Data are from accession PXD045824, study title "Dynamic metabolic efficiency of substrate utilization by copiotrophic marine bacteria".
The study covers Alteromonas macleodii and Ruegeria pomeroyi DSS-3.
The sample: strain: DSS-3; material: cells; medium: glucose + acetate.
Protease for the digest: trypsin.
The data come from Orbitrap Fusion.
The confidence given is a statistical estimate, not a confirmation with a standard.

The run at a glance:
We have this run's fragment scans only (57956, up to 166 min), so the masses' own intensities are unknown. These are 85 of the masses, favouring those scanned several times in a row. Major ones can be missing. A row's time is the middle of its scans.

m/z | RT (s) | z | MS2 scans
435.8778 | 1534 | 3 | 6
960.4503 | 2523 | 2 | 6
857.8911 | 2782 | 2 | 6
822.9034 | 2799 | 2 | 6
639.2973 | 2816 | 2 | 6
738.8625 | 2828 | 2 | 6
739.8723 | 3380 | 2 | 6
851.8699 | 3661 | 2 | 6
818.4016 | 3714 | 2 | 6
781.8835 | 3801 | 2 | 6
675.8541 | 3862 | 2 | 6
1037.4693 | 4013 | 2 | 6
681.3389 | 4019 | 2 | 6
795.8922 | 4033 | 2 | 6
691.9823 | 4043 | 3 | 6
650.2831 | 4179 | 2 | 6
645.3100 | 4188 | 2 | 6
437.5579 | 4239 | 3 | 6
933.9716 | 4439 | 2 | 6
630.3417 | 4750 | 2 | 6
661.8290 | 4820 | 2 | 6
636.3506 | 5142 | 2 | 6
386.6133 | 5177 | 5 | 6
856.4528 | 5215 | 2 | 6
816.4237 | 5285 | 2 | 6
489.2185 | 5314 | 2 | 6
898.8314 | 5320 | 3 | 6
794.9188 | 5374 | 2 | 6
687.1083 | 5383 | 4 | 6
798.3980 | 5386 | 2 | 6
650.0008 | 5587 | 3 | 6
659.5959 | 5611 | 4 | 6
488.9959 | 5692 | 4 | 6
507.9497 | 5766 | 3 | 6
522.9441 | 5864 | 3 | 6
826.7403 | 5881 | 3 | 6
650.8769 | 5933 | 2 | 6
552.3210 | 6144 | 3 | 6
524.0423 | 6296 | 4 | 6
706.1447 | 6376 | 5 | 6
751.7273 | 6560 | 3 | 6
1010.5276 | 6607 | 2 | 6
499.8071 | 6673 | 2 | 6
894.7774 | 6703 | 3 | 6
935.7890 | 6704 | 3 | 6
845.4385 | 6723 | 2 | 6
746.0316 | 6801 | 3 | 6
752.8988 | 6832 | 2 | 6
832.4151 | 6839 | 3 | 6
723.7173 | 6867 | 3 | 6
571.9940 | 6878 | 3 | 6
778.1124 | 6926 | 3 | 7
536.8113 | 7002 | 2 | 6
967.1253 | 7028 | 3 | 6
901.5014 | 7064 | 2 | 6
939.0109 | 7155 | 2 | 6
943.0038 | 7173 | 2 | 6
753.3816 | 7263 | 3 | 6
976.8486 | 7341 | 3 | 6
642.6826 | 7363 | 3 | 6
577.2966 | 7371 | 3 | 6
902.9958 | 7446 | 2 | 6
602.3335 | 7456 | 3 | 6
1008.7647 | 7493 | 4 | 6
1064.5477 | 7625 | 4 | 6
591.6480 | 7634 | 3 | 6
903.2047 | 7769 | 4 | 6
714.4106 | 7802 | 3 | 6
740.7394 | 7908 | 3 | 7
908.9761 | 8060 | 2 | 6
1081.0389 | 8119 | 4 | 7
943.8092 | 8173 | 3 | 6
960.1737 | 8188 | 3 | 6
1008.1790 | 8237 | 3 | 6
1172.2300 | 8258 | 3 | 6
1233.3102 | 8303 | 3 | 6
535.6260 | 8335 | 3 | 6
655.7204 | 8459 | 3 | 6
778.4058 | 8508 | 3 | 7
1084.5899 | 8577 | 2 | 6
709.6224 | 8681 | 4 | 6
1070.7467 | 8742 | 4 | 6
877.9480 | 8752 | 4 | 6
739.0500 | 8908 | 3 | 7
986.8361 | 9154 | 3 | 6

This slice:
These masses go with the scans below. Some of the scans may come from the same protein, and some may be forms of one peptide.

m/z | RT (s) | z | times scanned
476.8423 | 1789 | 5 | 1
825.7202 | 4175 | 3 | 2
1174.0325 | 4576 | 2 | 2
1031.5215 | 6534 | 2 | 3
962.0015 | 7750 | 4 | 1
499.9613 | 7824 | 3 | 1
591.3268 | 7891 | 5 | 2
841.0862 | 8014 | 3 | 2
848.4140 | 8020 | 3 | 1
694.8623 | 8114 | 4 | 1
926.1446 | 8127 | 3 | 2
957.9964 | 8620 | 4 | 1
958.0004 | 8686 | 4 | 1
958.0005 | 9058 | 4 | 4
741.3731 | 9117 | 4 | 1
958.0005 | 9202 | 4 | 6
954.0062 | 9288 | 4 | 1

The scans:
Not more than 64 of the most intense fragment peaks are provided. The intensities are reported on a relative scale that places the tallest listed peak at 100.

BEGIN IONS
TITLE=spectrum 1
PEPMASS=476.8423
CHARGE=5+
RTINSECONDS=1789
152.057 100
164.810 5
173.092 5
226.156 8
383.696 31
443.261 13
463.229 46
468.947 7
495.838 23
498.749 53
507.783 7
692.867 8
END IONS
Candidate peptides: unidentified

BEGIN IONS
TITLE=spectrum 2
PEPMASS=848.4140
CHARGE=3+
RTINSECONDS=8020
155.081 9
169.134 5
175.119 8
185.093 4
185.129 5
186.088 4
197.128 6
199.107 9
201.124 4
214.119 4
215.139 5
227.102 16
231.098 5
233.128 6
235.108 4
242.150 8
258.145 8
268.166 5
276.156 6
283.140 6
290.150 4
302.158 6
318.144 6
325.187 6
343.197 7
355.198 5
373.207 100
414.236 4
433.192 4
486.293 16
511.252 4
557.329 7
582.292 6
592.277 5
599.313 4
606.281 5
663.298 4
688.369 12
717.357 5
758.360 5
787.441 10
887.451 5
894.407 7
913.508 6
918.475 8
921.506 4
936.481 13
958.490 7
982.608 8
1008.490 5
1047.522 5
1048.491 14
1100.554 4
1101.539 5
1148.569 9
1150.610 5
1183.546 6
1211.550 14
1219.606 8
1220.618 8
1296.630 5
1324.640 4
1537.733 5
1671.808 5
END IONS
Candidate peptides: unidentified

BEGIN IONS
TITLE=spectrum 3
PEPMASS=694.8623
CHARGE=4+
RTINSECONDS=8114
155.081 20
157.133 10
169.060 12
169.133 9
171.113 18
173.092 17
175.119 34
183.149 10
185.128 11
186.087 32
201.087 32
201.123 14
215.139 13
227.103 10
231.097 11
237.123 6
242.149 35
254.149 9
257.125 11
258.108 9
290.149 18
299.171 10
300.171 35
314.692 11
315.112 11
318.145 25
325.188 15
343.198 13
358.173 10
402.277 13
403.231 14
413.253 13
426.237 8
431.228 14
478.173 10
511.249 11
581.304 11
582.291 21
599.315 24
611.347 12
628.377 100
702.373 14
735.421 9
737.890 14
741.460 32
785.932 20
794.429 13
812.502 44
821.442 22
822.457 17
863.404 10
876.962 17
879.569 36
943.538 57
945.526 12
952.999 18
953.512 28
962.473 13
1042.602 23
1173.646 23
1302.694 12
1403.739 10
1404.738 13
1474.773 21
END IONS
Candidate peptides:
1. AGITANAIC[+57.0215]PGYIATEMVMAIPEKVR (confident, 99%)
Ion assignments: int PG at 155.081; int AI-CO at 157.133; int GI at 171.113; int TA at 173.092; y1 at 175.119; int AI at 185.128; int AN at 186.087; int IT at 215.139; int PE at 227.103; int TE at 231.097; b3 at 242.149; int ANA at 257.125; int NAI at 299.171; y5²⁺ at 314.692; int C[+57.0215]PG at 315.112; int PGY at 318.145; b4-H2O at 325.188; b4 at 343.198; int TANA at 358.173; y3 at 402.277; int PGYI at 431.228; int C[+57.0215]PGY at 478.173; b6-NH3 at 511.249; b7-H2O at 581.304; b7-NH3 at 582.291; b7 at 599.315; y5-NH3 at 611.347; y5 at 628.377; y12²⁺ at 702.373; y13²⁺ at 737.890; y6 at 741.460; y14²⁺ at 794.429; y7 at 812.502; y8 at 943.538; y17²⁺ at 952.999; y9 at 1042.602; y10 at 1173.646; y11 at 1302.694; y12 at 1403.739; y12 isotope at 1404.738; y13 at 1474.773

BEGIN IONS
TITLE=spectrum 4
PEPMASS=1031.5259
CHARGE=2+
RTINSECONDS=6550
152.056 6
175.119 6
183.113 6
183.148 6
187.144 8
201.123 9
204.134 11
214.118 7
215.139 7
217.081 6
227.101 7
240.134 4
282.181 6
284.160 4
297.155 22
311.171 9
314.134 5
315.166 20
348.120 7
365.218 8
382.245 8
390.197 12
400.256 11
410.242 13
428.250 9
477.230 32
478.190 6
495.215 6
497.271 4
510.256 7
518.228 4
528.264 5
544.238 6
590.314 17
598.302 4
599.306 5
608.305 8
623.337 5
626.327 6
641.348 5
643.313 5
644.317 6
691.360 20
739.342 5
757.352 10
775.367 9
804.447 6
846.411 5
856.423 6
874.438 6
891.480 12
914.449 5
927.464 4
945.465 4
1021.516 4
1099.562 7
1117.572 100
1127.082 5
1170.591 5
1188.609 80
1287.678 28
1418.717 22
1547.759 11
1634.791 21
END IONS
Candidate peptides:
1. GGVTLSEMVAPESLTLSGEGK (confident, 99%)
Ion assignments: int VT-H2O at 183.113; int TL-CO at 187.144; int VT at 201.123; y2 at 204.134; b3 at 214.118; int TL at 215.139; int SE at 217.081; int PE at 227.101; b4-H2O at 297.155; int PES at 314.134; b4 at 315.166; int SEM at 348.120; y4 at 390.197; a5 at 400.256; b5-H2O at 410.242; b5 at 428.250; y5 at 477.230; b6-H2O at 497.271; int PESLT at 528.264; y6 at 590.314; int PESLTL at 641.348; y7 at 691.360; b8-H2O at 757.352; b8 at 775.367; y8 at 804.447; b9-H2O at 856.423; b9 at 874.438; y9 at 891.480; b10-H2O at 927.464; b10 at 945.465; y11-H2O at 1099.562; y11 at 1117.572; y12-H2O at 1170.591; y12 at 1188.609; y13 at 1287.678; y14 at 1418.717; y15 at 1547.759; y16 at 1634.791

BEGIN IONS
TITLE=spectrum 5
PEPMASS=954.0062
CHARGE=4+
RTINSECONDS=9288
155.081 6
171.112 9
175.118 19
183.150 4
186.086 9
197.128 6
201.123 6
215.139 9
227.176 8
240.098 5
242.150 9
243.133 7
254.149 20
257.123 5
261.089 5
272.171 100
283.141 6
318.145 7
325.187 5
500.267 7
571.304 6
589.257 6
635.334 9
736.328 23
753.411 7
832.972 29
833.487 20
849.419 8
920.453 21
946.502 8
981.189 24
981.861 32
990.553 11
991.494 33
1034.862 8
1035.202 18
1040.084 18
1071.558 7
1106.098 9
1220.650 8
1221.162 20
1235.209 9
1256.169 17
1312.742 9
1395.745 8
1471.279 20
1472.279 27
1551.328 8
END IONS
Against scan 3, this peptide measures about 1036.58 Da heavier. Shared peaks include scan 3's b3 and y1. Shifted by that mass, divided by the ion's charge: scan 3's y5²⁺ to 832.972 (y16²⁺ here), y12²⁺ to 1220.650 (y23²⁺ here), y13²⁺ to 1256.169 (y24²⁺ here), y17²⁺ to 1471.279 (y28²⁺ here).
Candidate peptides:
1. AGITANAIC[+57.0215]PGYIATEMVMAIPEKVRDSIVAGIPAGR (probable, 90%)
Ion assignments: y1 at 175.118; b3 at 242.150; int ANA at 257.123; int PGY at 318.145; b4-H2O at 325.187; y16²⁺ at 832.972; y28³⁺ at 981.189; y19²⁺ at 990.553; y20²⁺ at 1040.084; y23²⁺ at 1220.650; y23²⁺ isotope at 1221.162; y24²⁺ at 1256.169; y28²⁺ at 1471.279

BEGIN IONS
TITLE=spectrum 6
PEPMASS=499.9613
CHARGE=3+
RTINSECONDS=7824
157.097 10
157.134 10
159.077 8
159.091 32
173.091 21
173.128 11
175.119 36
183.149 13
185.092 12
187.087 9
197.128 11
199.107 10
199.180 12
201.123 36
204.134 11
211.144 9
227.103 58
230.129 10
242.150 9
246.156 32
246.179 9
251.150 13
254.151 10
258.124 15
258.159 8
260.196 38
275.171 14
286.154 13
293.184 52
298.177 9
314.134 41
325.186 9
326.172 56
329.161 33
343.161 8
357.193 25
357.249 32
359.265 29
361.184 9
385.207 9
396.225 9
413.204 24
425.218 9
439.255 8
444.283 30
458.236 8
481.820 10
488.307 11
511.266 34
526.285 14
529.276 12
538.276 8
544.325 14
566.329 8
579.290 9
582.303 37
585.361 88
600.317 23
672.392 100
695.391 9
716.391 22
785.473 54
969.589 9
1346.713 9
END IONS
Candidate peptides:
1. ATVWAALLSPEVLK (confident, 99%)
Ion assignments: int SP-CO at 157.097; Imm-W at 159.091; b2 at 173.091; int TV-CO at 173.128; int SP at 185.092; int PE-CO at 199.107; int TV at 201.123; int PE at 227.103; int WA-CO at 230.129; b3-H2O at 254.151; int WA at 258.124; int VW-CO at 258.159; y2 at 260.196; int VW at 286.154; y5²⁺ at 293.184; int LSP at 298.177; int SPE at 314.134; int PEV at 326.172; int WAA at 329.161; int VWA at 357.193; y3 at 359.265; int SPEV at 413.204; int PEVL at 439.255; b4 at 458.236; y4 at 488.307; b5-H2O at 511.266; b5 at 529.276; b6-H2O at 582.303; y5 at 585.361; b6 at 600.317; y6 at 672.392; b7-H2O at 695.391; y7 at 785.473; y9 at 969.589

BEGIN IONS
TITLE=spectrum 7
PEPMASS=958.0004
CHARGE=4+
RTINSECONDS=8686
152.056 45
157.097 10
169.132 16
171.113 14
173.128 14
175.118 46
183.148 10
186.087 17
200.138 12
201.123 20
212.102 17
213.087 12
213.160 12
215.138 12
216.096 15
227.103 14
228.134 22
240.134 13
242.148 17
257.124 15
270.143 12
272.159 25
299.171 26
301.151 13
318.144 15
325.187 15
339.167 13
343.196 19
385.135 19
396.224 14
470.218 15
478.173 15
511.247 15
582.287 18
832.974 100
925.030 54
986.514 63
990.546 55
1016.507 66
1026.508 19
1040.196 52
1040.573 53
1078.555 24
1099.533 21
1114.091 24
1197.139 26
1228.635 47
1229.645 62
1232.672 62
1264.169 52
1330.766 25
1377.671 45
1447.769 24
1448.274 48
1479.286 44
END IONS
Compared with scan 5, this peptide measures about 15.98 Da heavier. Shared peaks include scan 5's b3, y1, y16²⁺ and y19²⁺. Shifted by that mass, divided by the ion's charge: scan 5's y23²⁺ to 1228.635, y24²⁺ to 1264.169, y28²⁺ to 1479.286, y28³⁺ to 986.514.
Candidate peptides:
1. AGITANAIC[+57.0215]PGYIATEM[+15.9949]VMAIPEKVRDSIVAGIPAGR (probable, 85%)
Ion assignments: y1 at 175.118; int VAG at 228.134; b3 at 242.148; int ANA at 257.124; int GIT at 272.159; int NAI at 299.171; int PGY at 318.144; b4-H2O at 325.187; b4 at 343.196; b5-H2O at 396.224; int C[+57.0215]PGY at 478.173; b6-NH3 at 511.247; b7-NH3 at 582.287; y16²⁺ at 832.974; y18²⁺ at 925.030; y28³⁺ at 986.514; y19²⁺ at 990.546; b11 at 1026.508; y23²⁺ at 1228.635; y24²⁺ at 1264.169; y28²⁺ at 1479.286

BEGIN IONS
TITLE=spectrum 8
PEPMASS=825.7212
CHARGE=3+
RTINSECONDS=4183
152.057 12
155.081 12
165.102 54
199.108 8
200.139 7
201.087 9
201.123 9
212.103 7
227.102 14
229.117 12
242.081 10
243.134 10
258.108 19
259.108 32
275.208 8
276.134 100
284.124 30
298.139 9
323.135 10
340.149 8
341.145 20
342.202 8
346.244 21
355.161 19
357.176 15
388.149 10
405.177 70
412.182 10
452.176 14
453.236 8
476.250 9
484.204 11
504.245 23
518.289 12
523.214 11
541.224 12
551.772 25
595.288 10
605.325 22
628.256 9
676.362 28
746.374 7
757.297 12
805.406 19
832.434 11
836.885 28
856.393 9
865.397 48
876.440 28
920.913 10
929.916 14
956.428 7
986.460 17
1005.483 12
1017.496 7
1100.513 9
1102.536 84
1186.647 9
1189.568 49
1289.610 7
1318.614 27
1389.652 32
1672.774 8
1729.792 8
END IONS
Candidate peptides:
1. FQEVLEGPGEAESPEAEASGDAKK (confident, 99%)
Ion assignments: int GP at 155.081; int PE-CO at 199.108; int AK at 200.139; int EA at 201.087; int EV-CO at 201.123; int GPG at 212.103; int PE at 227.102; int EV at 229.117; int LE at 243.134; int QE at 258.108; b2-NH3 at 259.108; y2 at 275.208; b2 at 276.134; int EGP at 284.124; int PEA at 298.139; int EGPG at 341.145; int EVL at 342.202; y3 at 346.244; int PGEA at 355.161; int QEV at 357.176; b3-NH3 at 388.149; b3 at 405.177; a4 at 476.250; int PGEAE at 484.204; b4 at 504.245; y5 at 518.289; y11²⁺ at 551.772; y12²⁺ at 595.288; y6 at 605.325; y7 at 676.362; b6 at 746.374; y8 at 805.406; y17²⁺ at 836.885; y18-H2O²⁺ at 856.393; y18²⁺ at 865.397; y9 at 876.440; y19-H2O²⁺ at 920.913; y19²⁺ at 929.916; y20²⁺ at 986.460; y10 at 1005.483; y22²⁺ at 1100.513; y11 at 1102.536; y12 at 1189.568; y13 at 1318.614; y14 at 1389.652; y17 at 1672.774; y18 at 1729.792

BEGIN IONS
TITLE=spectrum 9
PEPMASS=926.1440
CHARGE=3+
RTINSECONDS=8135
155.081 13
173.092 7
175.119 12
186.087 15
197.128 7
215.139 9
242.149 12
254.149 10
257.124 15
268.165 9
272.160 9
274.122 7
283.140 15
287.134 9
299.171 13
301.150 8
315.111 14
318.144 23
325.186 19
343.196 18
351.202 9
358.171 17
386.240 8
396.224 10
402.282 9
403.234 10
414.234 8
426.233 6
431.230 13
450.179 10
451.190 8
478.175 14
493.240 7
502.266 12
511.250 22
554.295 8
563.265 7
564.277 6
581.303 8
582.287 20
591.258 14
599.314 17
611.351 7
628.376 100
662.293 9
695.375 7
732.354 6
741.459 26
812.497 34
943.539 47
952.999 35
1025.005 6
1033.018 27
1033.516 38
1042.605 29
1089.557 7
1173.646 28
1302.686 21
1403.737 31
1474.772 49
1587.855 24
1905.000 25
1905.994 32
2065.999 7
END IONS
The same neutral mass as scan 3, in a different charge state and at about the same time. Recurring here: scan 3's y7, y8, y9, y10, y11, y12, y13 and y17²⁺.
Candidate peptides:
1. AGITANAIC[+57.0215]PGYIATEMVMAIPEKVR (confident, 99%)
Ion assignments: int PG at 155.081; int TA at 173.092; y1 at 175.119; int AN at 186.087; int IT-H2O at 197.128; int IT at 215.139; b3 at 242.149; int GIT-H2O at 254.149; int ANA at 257.124; int GIT at 272.160; int IC[+57.0215] at 274.122; int TAN at 287.134; int NAI at 299.171; int C[+57.0215]PG at 315.111; int PGY at 318.144; b4-H2O at 325.186; b4 at 343.196; int TANA at 358.171; a5 at 386.240; b5-H2O at 396.224; y3 at 402.282; b5 at 414.234; int PGYI at 431.230; int C[+57.0215]PGY at 478.175; int PGYIA at 502.266; b6-NH3 at 511.250; b7-H2O at 581.303; b7-NH3 at 582.287; b7 at 599.314; y5-NH3 at 611.351; y5 at 628.376; b8-NH3 at 695.375; y6 at 741.459; y7 at 812.497; y8 at 943.539; y17²⁺ at 952.999; y18²⁺ at 1033.018; y18²⁺ isotope at 1033.516; y9 at 1042.605; y19²⁺ at 1089.557; y10 at 1173.646; y11 at 1302.686; y12 at 1403.737; y13 at 1474.772; y14 at 1587.855; y17 at 1905.000; y17 isotope at 1905.994

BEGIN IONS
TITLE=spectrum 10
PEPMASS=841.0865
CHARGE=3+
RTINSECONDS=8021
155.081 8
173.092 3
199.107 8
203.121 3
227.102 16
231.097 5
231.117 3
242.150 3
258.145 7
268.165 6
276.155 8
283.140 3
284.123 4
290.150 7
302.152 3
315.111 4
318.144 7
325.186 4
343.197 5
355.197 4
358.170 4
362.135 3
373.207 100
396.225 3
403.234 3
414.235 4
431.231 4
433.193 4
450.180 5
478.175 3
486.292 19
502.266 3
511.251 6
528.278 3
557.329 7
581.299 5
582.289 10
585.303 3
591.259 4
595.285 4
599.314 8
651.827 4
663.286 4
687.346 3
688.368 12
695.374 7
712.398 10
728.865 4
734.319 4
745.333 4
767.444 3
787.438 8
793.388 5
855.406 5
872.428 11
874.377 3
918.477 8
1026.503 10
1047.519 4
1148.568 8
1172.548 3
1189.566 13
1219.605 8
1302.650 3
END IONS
Against scan 9, this peptide measures about 255.17 Da lighter. Shared peaks include scan 9's b3, b4, b5 and b7. Moved by the same mass: scan 9's y5 to 373.207 (y3 here), y6 to 486.292 (y4 here), y7 to 557.329 (y5 here), y8 to 688.368 (y6 here), y9 to 787.438 (y7 here).
Candidate peptides:
1. AGITANAIC[+57.0215]PGYIATEMVMAIPEK (confident, 99%)
Ion assignments: int PG at 155.081; int TA at 173.092; int PE-CO at 199.107; int MV-CO at 203.121; int PE at 227.102; int TE at 231.097; int MV at 231.117; b3 at 242.150; y2-H2O at 258.145; y2 at 276.155; int VMA at 302.152; int C[+57.0215]PG at 315.111; int PGY at 318.144; b4-H2O at 325.186; b4 at 343.197; y3-H2O at 355.197; int TANA at 358.170; int TEM at 362.135; y3 at 373.207; b5-H2O at 396.225; b5 at 414.235; int PGYI at 431.231; int MVMA at 433.193; int C[+57.0215]PGY at 478.175; y4 at 486.292; int PGYIA at 502.266; b6-NH3 at 511.251; b6 at 528.278; y5 at 557.329; b7-H2O at 581.299; b7-NH3 at 582.289; b7 at 599.314; y6 at 688.368; b8-NH3 at 695.374; b8 at 712.398; y7 at 787.438; b9-NH3 at 855.406; b9 at 872.428; y8 at 918.477; b11 at 1026.503; y9 at 1047.519; y10 at 1148.568; b12-NH3 at 1172.548; b12 at 1189.566; y11 at 1219.605; b13 at 1302.650

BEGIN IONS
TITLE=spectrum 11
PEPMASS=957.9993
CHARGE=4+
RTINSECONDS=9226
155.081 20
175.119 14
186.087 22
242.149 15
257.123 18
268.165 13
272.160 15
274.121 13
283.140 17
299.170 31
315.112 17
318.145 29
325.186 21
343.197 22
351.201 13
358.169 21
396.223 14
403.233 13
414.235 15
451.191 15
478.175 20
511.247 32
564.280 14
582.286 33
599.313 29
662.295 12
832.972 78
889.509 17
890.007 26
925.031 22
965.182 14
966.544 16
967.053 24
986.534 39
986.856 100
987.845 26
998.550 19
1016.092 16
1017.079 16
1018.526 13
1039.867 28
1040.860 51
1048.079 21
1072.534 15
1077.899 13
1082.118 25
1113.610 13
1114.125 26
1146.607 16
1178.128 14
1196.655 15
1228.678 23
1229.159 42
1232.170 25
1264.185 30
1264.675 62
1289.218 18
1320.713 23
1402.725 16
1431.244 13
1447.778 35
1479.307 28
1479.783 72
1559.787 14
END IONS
The same precursor as scan 7, but 9 min later. A modification may sit on another residue here, which would move the fragments between the two sites. Shared peaks include that scan's b3, b4, y1, y16²⁺, y18²⁺, y24²⁺ and y28³⁺.
Candidate peptides:
1. AGITANAIC[+57.0215]PGYIATEMVM[+15.9949]AIPEKVRDSIVAGIPAGR (probable, 90%)
Ion assignments: y1 at 175.119; b3 at 242.149; int ANA at 257.123; int GIP at 268.165; int GIT at 272.160; int NAI at 299.170; int C[+57.0215]PG at 315.112; int PGY at 318.145; b4-H2O at 325.186; b4 at 343.197; int TANA at 358.169; b5-H2O at 396.223; b5 at 414.235; int C[+57.0215]PGY at 478.175; b6-NH3 at 511.247; b7-NH3 at 582.286; b7 at 599.313; y16²⁺ at 832.972; y17²⁺ at 889.509; y17²⁺ isotope at 890.007; y18²⁺ at 925.031; y28³⁺ at 986.534; y19²⁺ at 998.550; y20-CH4SO²⁺ at 1016.092; y29³⁺ at 1039.867; y20²⁺ at 1048.079; y21²⁺ at 1113.610; y22²⁺ at 1178.128; y24-CH4SO²⁺ at 1232.170; y24²⁺ at 1264.185; y25²⁺ at 1320.713

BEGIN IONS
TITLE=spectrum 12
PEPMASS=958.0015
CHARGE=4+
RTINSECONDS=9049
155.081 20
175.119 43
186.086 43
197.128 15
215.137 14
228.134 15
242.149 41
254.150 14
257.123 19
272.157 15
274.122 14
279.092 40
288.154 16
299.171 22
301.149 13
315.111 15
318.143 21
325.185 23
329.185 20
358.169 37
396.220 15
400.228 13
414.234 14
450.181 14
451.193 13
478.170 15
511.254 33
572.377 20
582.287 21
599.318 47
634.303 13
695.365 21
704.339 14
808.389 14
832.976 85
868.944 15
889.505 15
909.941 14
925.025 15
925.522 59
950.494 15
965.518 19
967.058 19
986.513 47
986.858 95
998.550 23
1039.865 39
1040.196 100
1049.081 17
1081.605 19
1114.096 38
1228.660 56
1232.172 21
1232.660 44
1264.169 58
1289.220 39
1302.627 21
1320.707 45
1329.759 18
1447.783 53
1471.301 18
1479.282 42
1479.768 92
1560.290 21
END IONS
Same precursor as scan 7, but 6 min later. A modification may sit on another residue here, which would move the fragments between the two sites. The peaks in common include scan 7's b3, y1, y16²⁺, y18²⁺, y23²⁺, y24²⁺, y28²⁺ and y28³⁺.
Candidate peptides:
1. AGITANAIC[+57.0215]PGYIATEMVM[+15.9949]AIPEKVRDSIVAGIPAGR (probable, 85%)
Ion assignments: y1 at 175.119; int VAG at 228.134; b3 at 242.149; int GIT-H2O at 254.150; int ANA at 257.123; int GIT at 272.157; int NAI at 299.171; int C[+57.0215]PG at 315.111; int PGY at 318.143; b4-H2O at 325.185; int TANA at 358.169; b5-H2O at 396.220; y4 at 400.228; b5 at 414.234; int C[+57.0215]PGY at 478.170; b6-NH3 at 511.254; b7-NH3 at 582.287; b7 at 599.318; b8-NH3 at 695.365; y16²⁺ at 832.976; y17²⁺ at 889.505; y18²⁺ at 925.025; y28³⁺ at 986.513; y19²⁺ at 998.550; y29³⁺ at 1039.865; y29³⁺ isotope at 1040.196; y23²⁺ at 1228.660; y24-CH4SO²⁺ at 1232.172; y24²⁺ at 1264.169; b13 at 1302.627; y25²⁺ at 1320.707; y28²⁺ at 1479.282

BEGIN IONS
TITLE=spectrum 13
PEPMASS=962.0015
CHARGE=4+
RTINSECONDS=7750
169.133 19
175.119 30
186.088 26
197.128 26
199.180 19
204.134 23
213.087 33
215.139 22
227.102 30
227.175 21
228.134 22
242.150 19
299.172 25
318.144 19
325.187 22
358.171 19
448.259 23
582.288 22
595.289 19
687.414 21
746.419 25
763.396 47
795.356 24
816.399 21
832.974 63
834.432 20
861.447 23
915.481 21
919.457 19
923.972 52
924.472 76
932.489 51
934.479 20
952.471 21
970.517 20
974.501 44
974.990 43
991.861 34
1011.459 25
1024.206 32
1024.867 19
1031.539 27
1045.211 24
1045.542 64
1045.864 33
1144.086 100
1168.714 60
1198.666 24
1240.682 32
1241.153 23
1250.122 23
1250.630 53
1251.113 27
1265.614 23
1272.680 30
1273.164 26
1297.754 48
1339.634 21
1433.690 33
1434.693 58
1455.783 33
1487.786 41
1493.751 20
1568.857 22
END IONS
Compared with scan 12, the neutral mass is about 16.00 Da heavier. The peaks in common include scan 12's b3, y1 and y16²⁺. Shifted by that mass, divided by the ion's charge: that scan's y28³⁺ to 991.861, y29³⁺ to 1045.211.
Candidate peptides:
1. AGITANAIC[+57.0215]PGYIATEM[+15.9949]VM[+15.9949]AIPEKVRDSIVAGIPAGR (possible, 60%)
Ion assignments: y1 at 175.119; b3 at 242.150; b4-H2O at 325.187; b7-NH3 at 582.288; y16²⁺ at 832.974; y28³⁺ at 991.861; y29³⁺ at 1045.211; y29³⁺ isotope at 1045.542

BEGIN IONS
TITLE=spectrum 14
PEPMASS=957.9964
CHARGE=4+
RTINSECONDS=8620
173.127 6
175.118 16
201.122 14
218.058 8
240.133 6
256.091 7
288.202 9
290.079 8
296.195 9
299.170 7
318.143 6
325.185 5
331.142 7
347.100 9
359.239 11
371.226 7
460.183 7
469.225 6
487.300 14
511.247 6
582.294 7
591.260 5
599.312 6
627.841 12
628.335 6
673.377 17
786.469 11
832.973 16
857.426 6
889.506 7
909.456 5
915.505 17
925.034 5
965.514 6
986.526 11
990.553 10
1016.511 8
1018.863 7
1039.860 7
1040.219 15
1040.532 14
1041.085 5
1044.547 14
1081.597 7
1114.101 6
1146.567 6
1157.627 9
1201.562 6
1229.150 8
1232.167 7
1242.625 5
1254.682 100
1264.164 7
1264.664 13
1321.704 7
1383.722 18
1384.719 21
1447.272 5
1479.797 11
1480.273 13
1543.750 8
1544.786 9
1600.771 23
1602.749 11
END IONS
The same precursor as scan 11, but 10 min earlier. A modification may sit on another residue here, which would move the fragments between the two sites. Recurring here: scan 11's b7, y1, y16²⁺, y17²⁺, y18²⁺, y24²⁺, y28³⁺ and y29³⁺.
Candidate peptides:
1. AGITANAIC[+57.0215]PGYIATEM[+15.9949]VMAIPEKVRDSIVAGIPAGR (probable, 85%)
Ion assignments: y1 at 175.118; b4-H2O at 325.185; b6-NH3 at 511.247; b7 at 599.312; y16²⁺ at 832.973; y17²⁺ at 889.506; y18²⁺ at 925.034; y28³⁺ at 986.526; y19²⁺ at 990.553; y29³⁺ at 1039.860; y24-CH4SO²⁺ at 1232.167; y24²⁺ at 1264.164; y24²⁺ isotope at 1264.664

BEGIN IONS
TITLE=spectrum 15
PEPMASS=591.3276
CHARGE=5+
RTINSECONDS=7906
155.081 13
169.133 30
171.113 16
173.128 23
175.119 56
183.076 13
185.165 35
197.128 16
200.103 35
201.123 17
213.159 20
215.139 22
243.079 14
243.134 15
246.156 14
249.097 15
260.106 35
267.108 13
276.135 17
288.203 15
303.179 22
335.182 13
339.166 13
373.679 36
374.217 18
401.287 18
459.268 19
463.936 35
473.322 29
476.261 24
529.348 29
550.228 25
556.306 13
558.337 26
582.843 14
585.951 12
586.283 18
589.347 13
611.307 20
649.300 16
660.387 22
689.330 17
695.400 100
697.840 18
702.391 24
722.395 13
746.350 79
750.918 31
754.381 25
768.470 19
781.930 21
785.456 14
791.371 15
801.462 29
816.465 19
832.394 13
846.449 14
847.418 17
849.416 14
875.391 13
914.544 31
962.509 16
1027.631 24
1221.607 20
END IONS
Candidate peptides: no reliable match
Seems to contain ions of: VC[+57.0215]LPHPEIFQVLEPGAHLLVNDGKIR [z=5] - y1 at 175.119; b2 at 260.106; y2 at 288.203; y4 at 473.322; y6 at 702.391; y7 at 801.462; y8 at 914.544; y9 at 1027.631; b10 at 1221.607

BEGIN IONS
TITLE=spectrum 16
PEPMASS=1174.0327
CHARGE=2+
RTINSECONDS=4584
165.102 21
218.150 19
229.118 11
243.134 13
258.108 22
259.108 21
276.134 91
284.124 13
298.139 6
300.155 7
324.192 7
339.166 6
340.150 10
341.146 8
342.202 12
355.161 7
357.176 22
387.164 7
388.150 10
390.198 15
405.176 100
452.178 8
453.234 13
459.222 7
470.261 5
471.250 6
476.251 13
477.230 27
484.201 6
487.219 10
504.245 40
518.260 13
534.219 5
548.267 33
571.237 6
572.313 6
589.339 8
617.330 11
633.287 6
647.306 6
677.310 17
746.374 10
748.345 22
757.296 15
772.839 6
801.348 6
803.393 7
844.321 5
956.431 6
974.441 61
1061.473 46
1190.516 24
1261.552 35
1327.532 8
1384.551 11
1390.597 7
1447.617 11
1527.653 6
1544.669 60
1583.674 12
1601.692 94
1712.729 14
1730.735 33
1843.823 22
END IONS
Relative to scan 8, this peptide measures about 128.09 Da lighter. The peaks in common include scan 8's b2, b3, b4 and b6. Moved by the same mass: that scan's y3 to 218.150 (y2 here), y5 to 390.198 (y4 here), y6 to 477.230 (y5 here), y7 to 548.267 (y6 here), y8 to 677.310 (y7 here).
Candidate peptides:
1. FQEVLEGPGEAESPEAEASGDAK (confident, 99%)
Ion assignments: y2 at 218.150; int EV at 229.118; int LE at 243.134; int QE at 258.108; b2-NH3 at 259.108; b2 at 276.134; int EGP at 284.124; int PEA at 298.139; int LEG at 300.155; int EVL-H2O at 324.192; int QEV-H2O at 339.166; int EGPG at 341.146; int EVL at 342.202; int PGEA at 355.161; int QEV at 357.176; b3-H2O at 387.164; b3-NH3 at 388.150; y4 at 390.198; b3 at 405.176; y5-H2O at 459.222; int QEVL at 470.261; a4 at 476.251; y5 at 477.230; int PGEAE at 484.201; b4-NH3 at 487.219; b4 at 504.245; y6 at 548.267; int PGEAES at 571.237; b5 at 617.330; y7 at 677.310; b6 at 746.374; y8 at 748.345; y16²⁺ at 772.839; y17²⁺ at 801.348; b7 at 803.393; y10-H2O at 956.431; y10 at 974.441; y11 at 1061.473; y12 at 1190.516; y13 at 1261.552; y14 at 1390.597; y15 at 1447.617; y16-NH3 at 1527.653; y16 at 1544.669; y17-H2O at 1583.674; y17 at 1601.692; y18-H2O at 1712.729; y18 at 1730.735; y19 at 1843.823

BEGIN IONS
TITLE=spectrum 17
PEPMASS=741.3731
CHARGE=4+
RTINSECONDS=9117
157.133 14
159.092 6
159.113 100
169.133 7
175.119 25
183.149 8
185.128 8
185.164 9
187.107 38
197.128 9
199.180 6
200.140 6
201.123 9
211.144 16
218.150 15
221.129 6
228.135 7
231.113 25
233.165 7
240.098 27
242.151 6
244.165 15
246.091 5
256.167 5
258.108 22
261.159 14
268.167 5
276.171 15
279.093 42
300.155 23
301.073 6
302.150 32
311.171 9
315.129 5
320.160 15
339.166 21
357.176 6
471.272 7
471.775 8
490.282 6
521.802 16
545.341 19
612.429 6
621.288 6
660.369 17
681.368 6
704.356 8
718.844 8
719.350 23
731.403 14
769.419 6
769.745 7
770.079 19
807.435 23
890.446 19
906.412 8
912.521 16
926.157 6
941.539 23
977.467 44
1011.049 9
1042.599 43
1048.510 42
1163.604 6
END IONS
Candidate peptides: none found

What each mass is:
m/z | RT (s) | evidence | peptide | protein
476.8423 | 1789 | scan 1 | no label | -
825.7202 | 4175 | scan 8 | FQEVLEGPGEAESPEAEASGDAKK | coxG
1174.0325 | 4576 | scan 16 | FQEVLEGPGEAESPEAEASGDAK | coxG
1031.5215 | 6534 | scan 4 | GGVTLSEMVAPESLTLSGEGK | coxG
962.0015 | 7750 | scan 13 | AGITANAIC[+57.0215]PGYIATEM[+15.9949]VM[+15.9949]AIPEKVRDSIVAGIPAGR (uncertain) | phbB, if the peptide is right
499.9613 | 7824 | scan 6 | ATVWAALLSPEVLK | coxG
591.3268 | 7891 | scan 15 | no label | -
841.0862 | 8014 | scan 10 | AGITANAIC[+57.0215]PGYIATEMVMAIPEK | phbB
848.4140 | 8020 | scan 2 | no label | -
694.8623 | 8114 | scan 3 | AGITANAIC[+57.0215]PGYIATEMVMAIPEKVR | phbB
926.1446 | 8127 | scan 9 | AGITANAIC[+57.0215]PGYIATEMVMAIPEKVR | phbB
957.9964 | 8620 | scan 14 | AGITANAIC[+57.0215]PGYIATEM[+15.9949]VMAIPEKVRDSIVAGIPAGR | phbB
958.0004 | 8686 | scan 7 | AGITANAIC[+57.0215]PGYIATEM[+15.9949]VMAIPEKVRDSIVAGIPAGR | phbB
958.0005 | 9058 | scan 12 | AGITANAIC[+57.0215]PGYIATEMVM[+15.9949]AIPEKVRDSIVAGIPAGR | phbB
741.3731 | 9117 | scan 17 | no label | -
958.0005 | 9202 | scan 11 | AGITANAIC[+57.0215]PGYIATEMVM[+15.9949]AIPEKVRDSIVAGIPAGR | phbB
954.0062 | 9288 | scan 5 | AGITANAIC[+57.0215]PGYIATEMVMAIPEKVRDSIVAGIPAGR | phbB

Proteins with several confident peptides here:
- Scans 3, 5, 7, 9, 10, 11, 12 and 14: 3 peptides of Acetoacetyl-CoA reductase (phbB, Q5LXA9). These scans cover residues 168-204 of its 240 residues. Scan 13 may belong here too.
- Scans 4, 6, 8 and 16: 4 peptides of Carbon monoxide dehydrogenase operon G protein (coxG, Q5LT97). These scans cover residues 14-27, 61-81 and 141-164 of its 174 residues.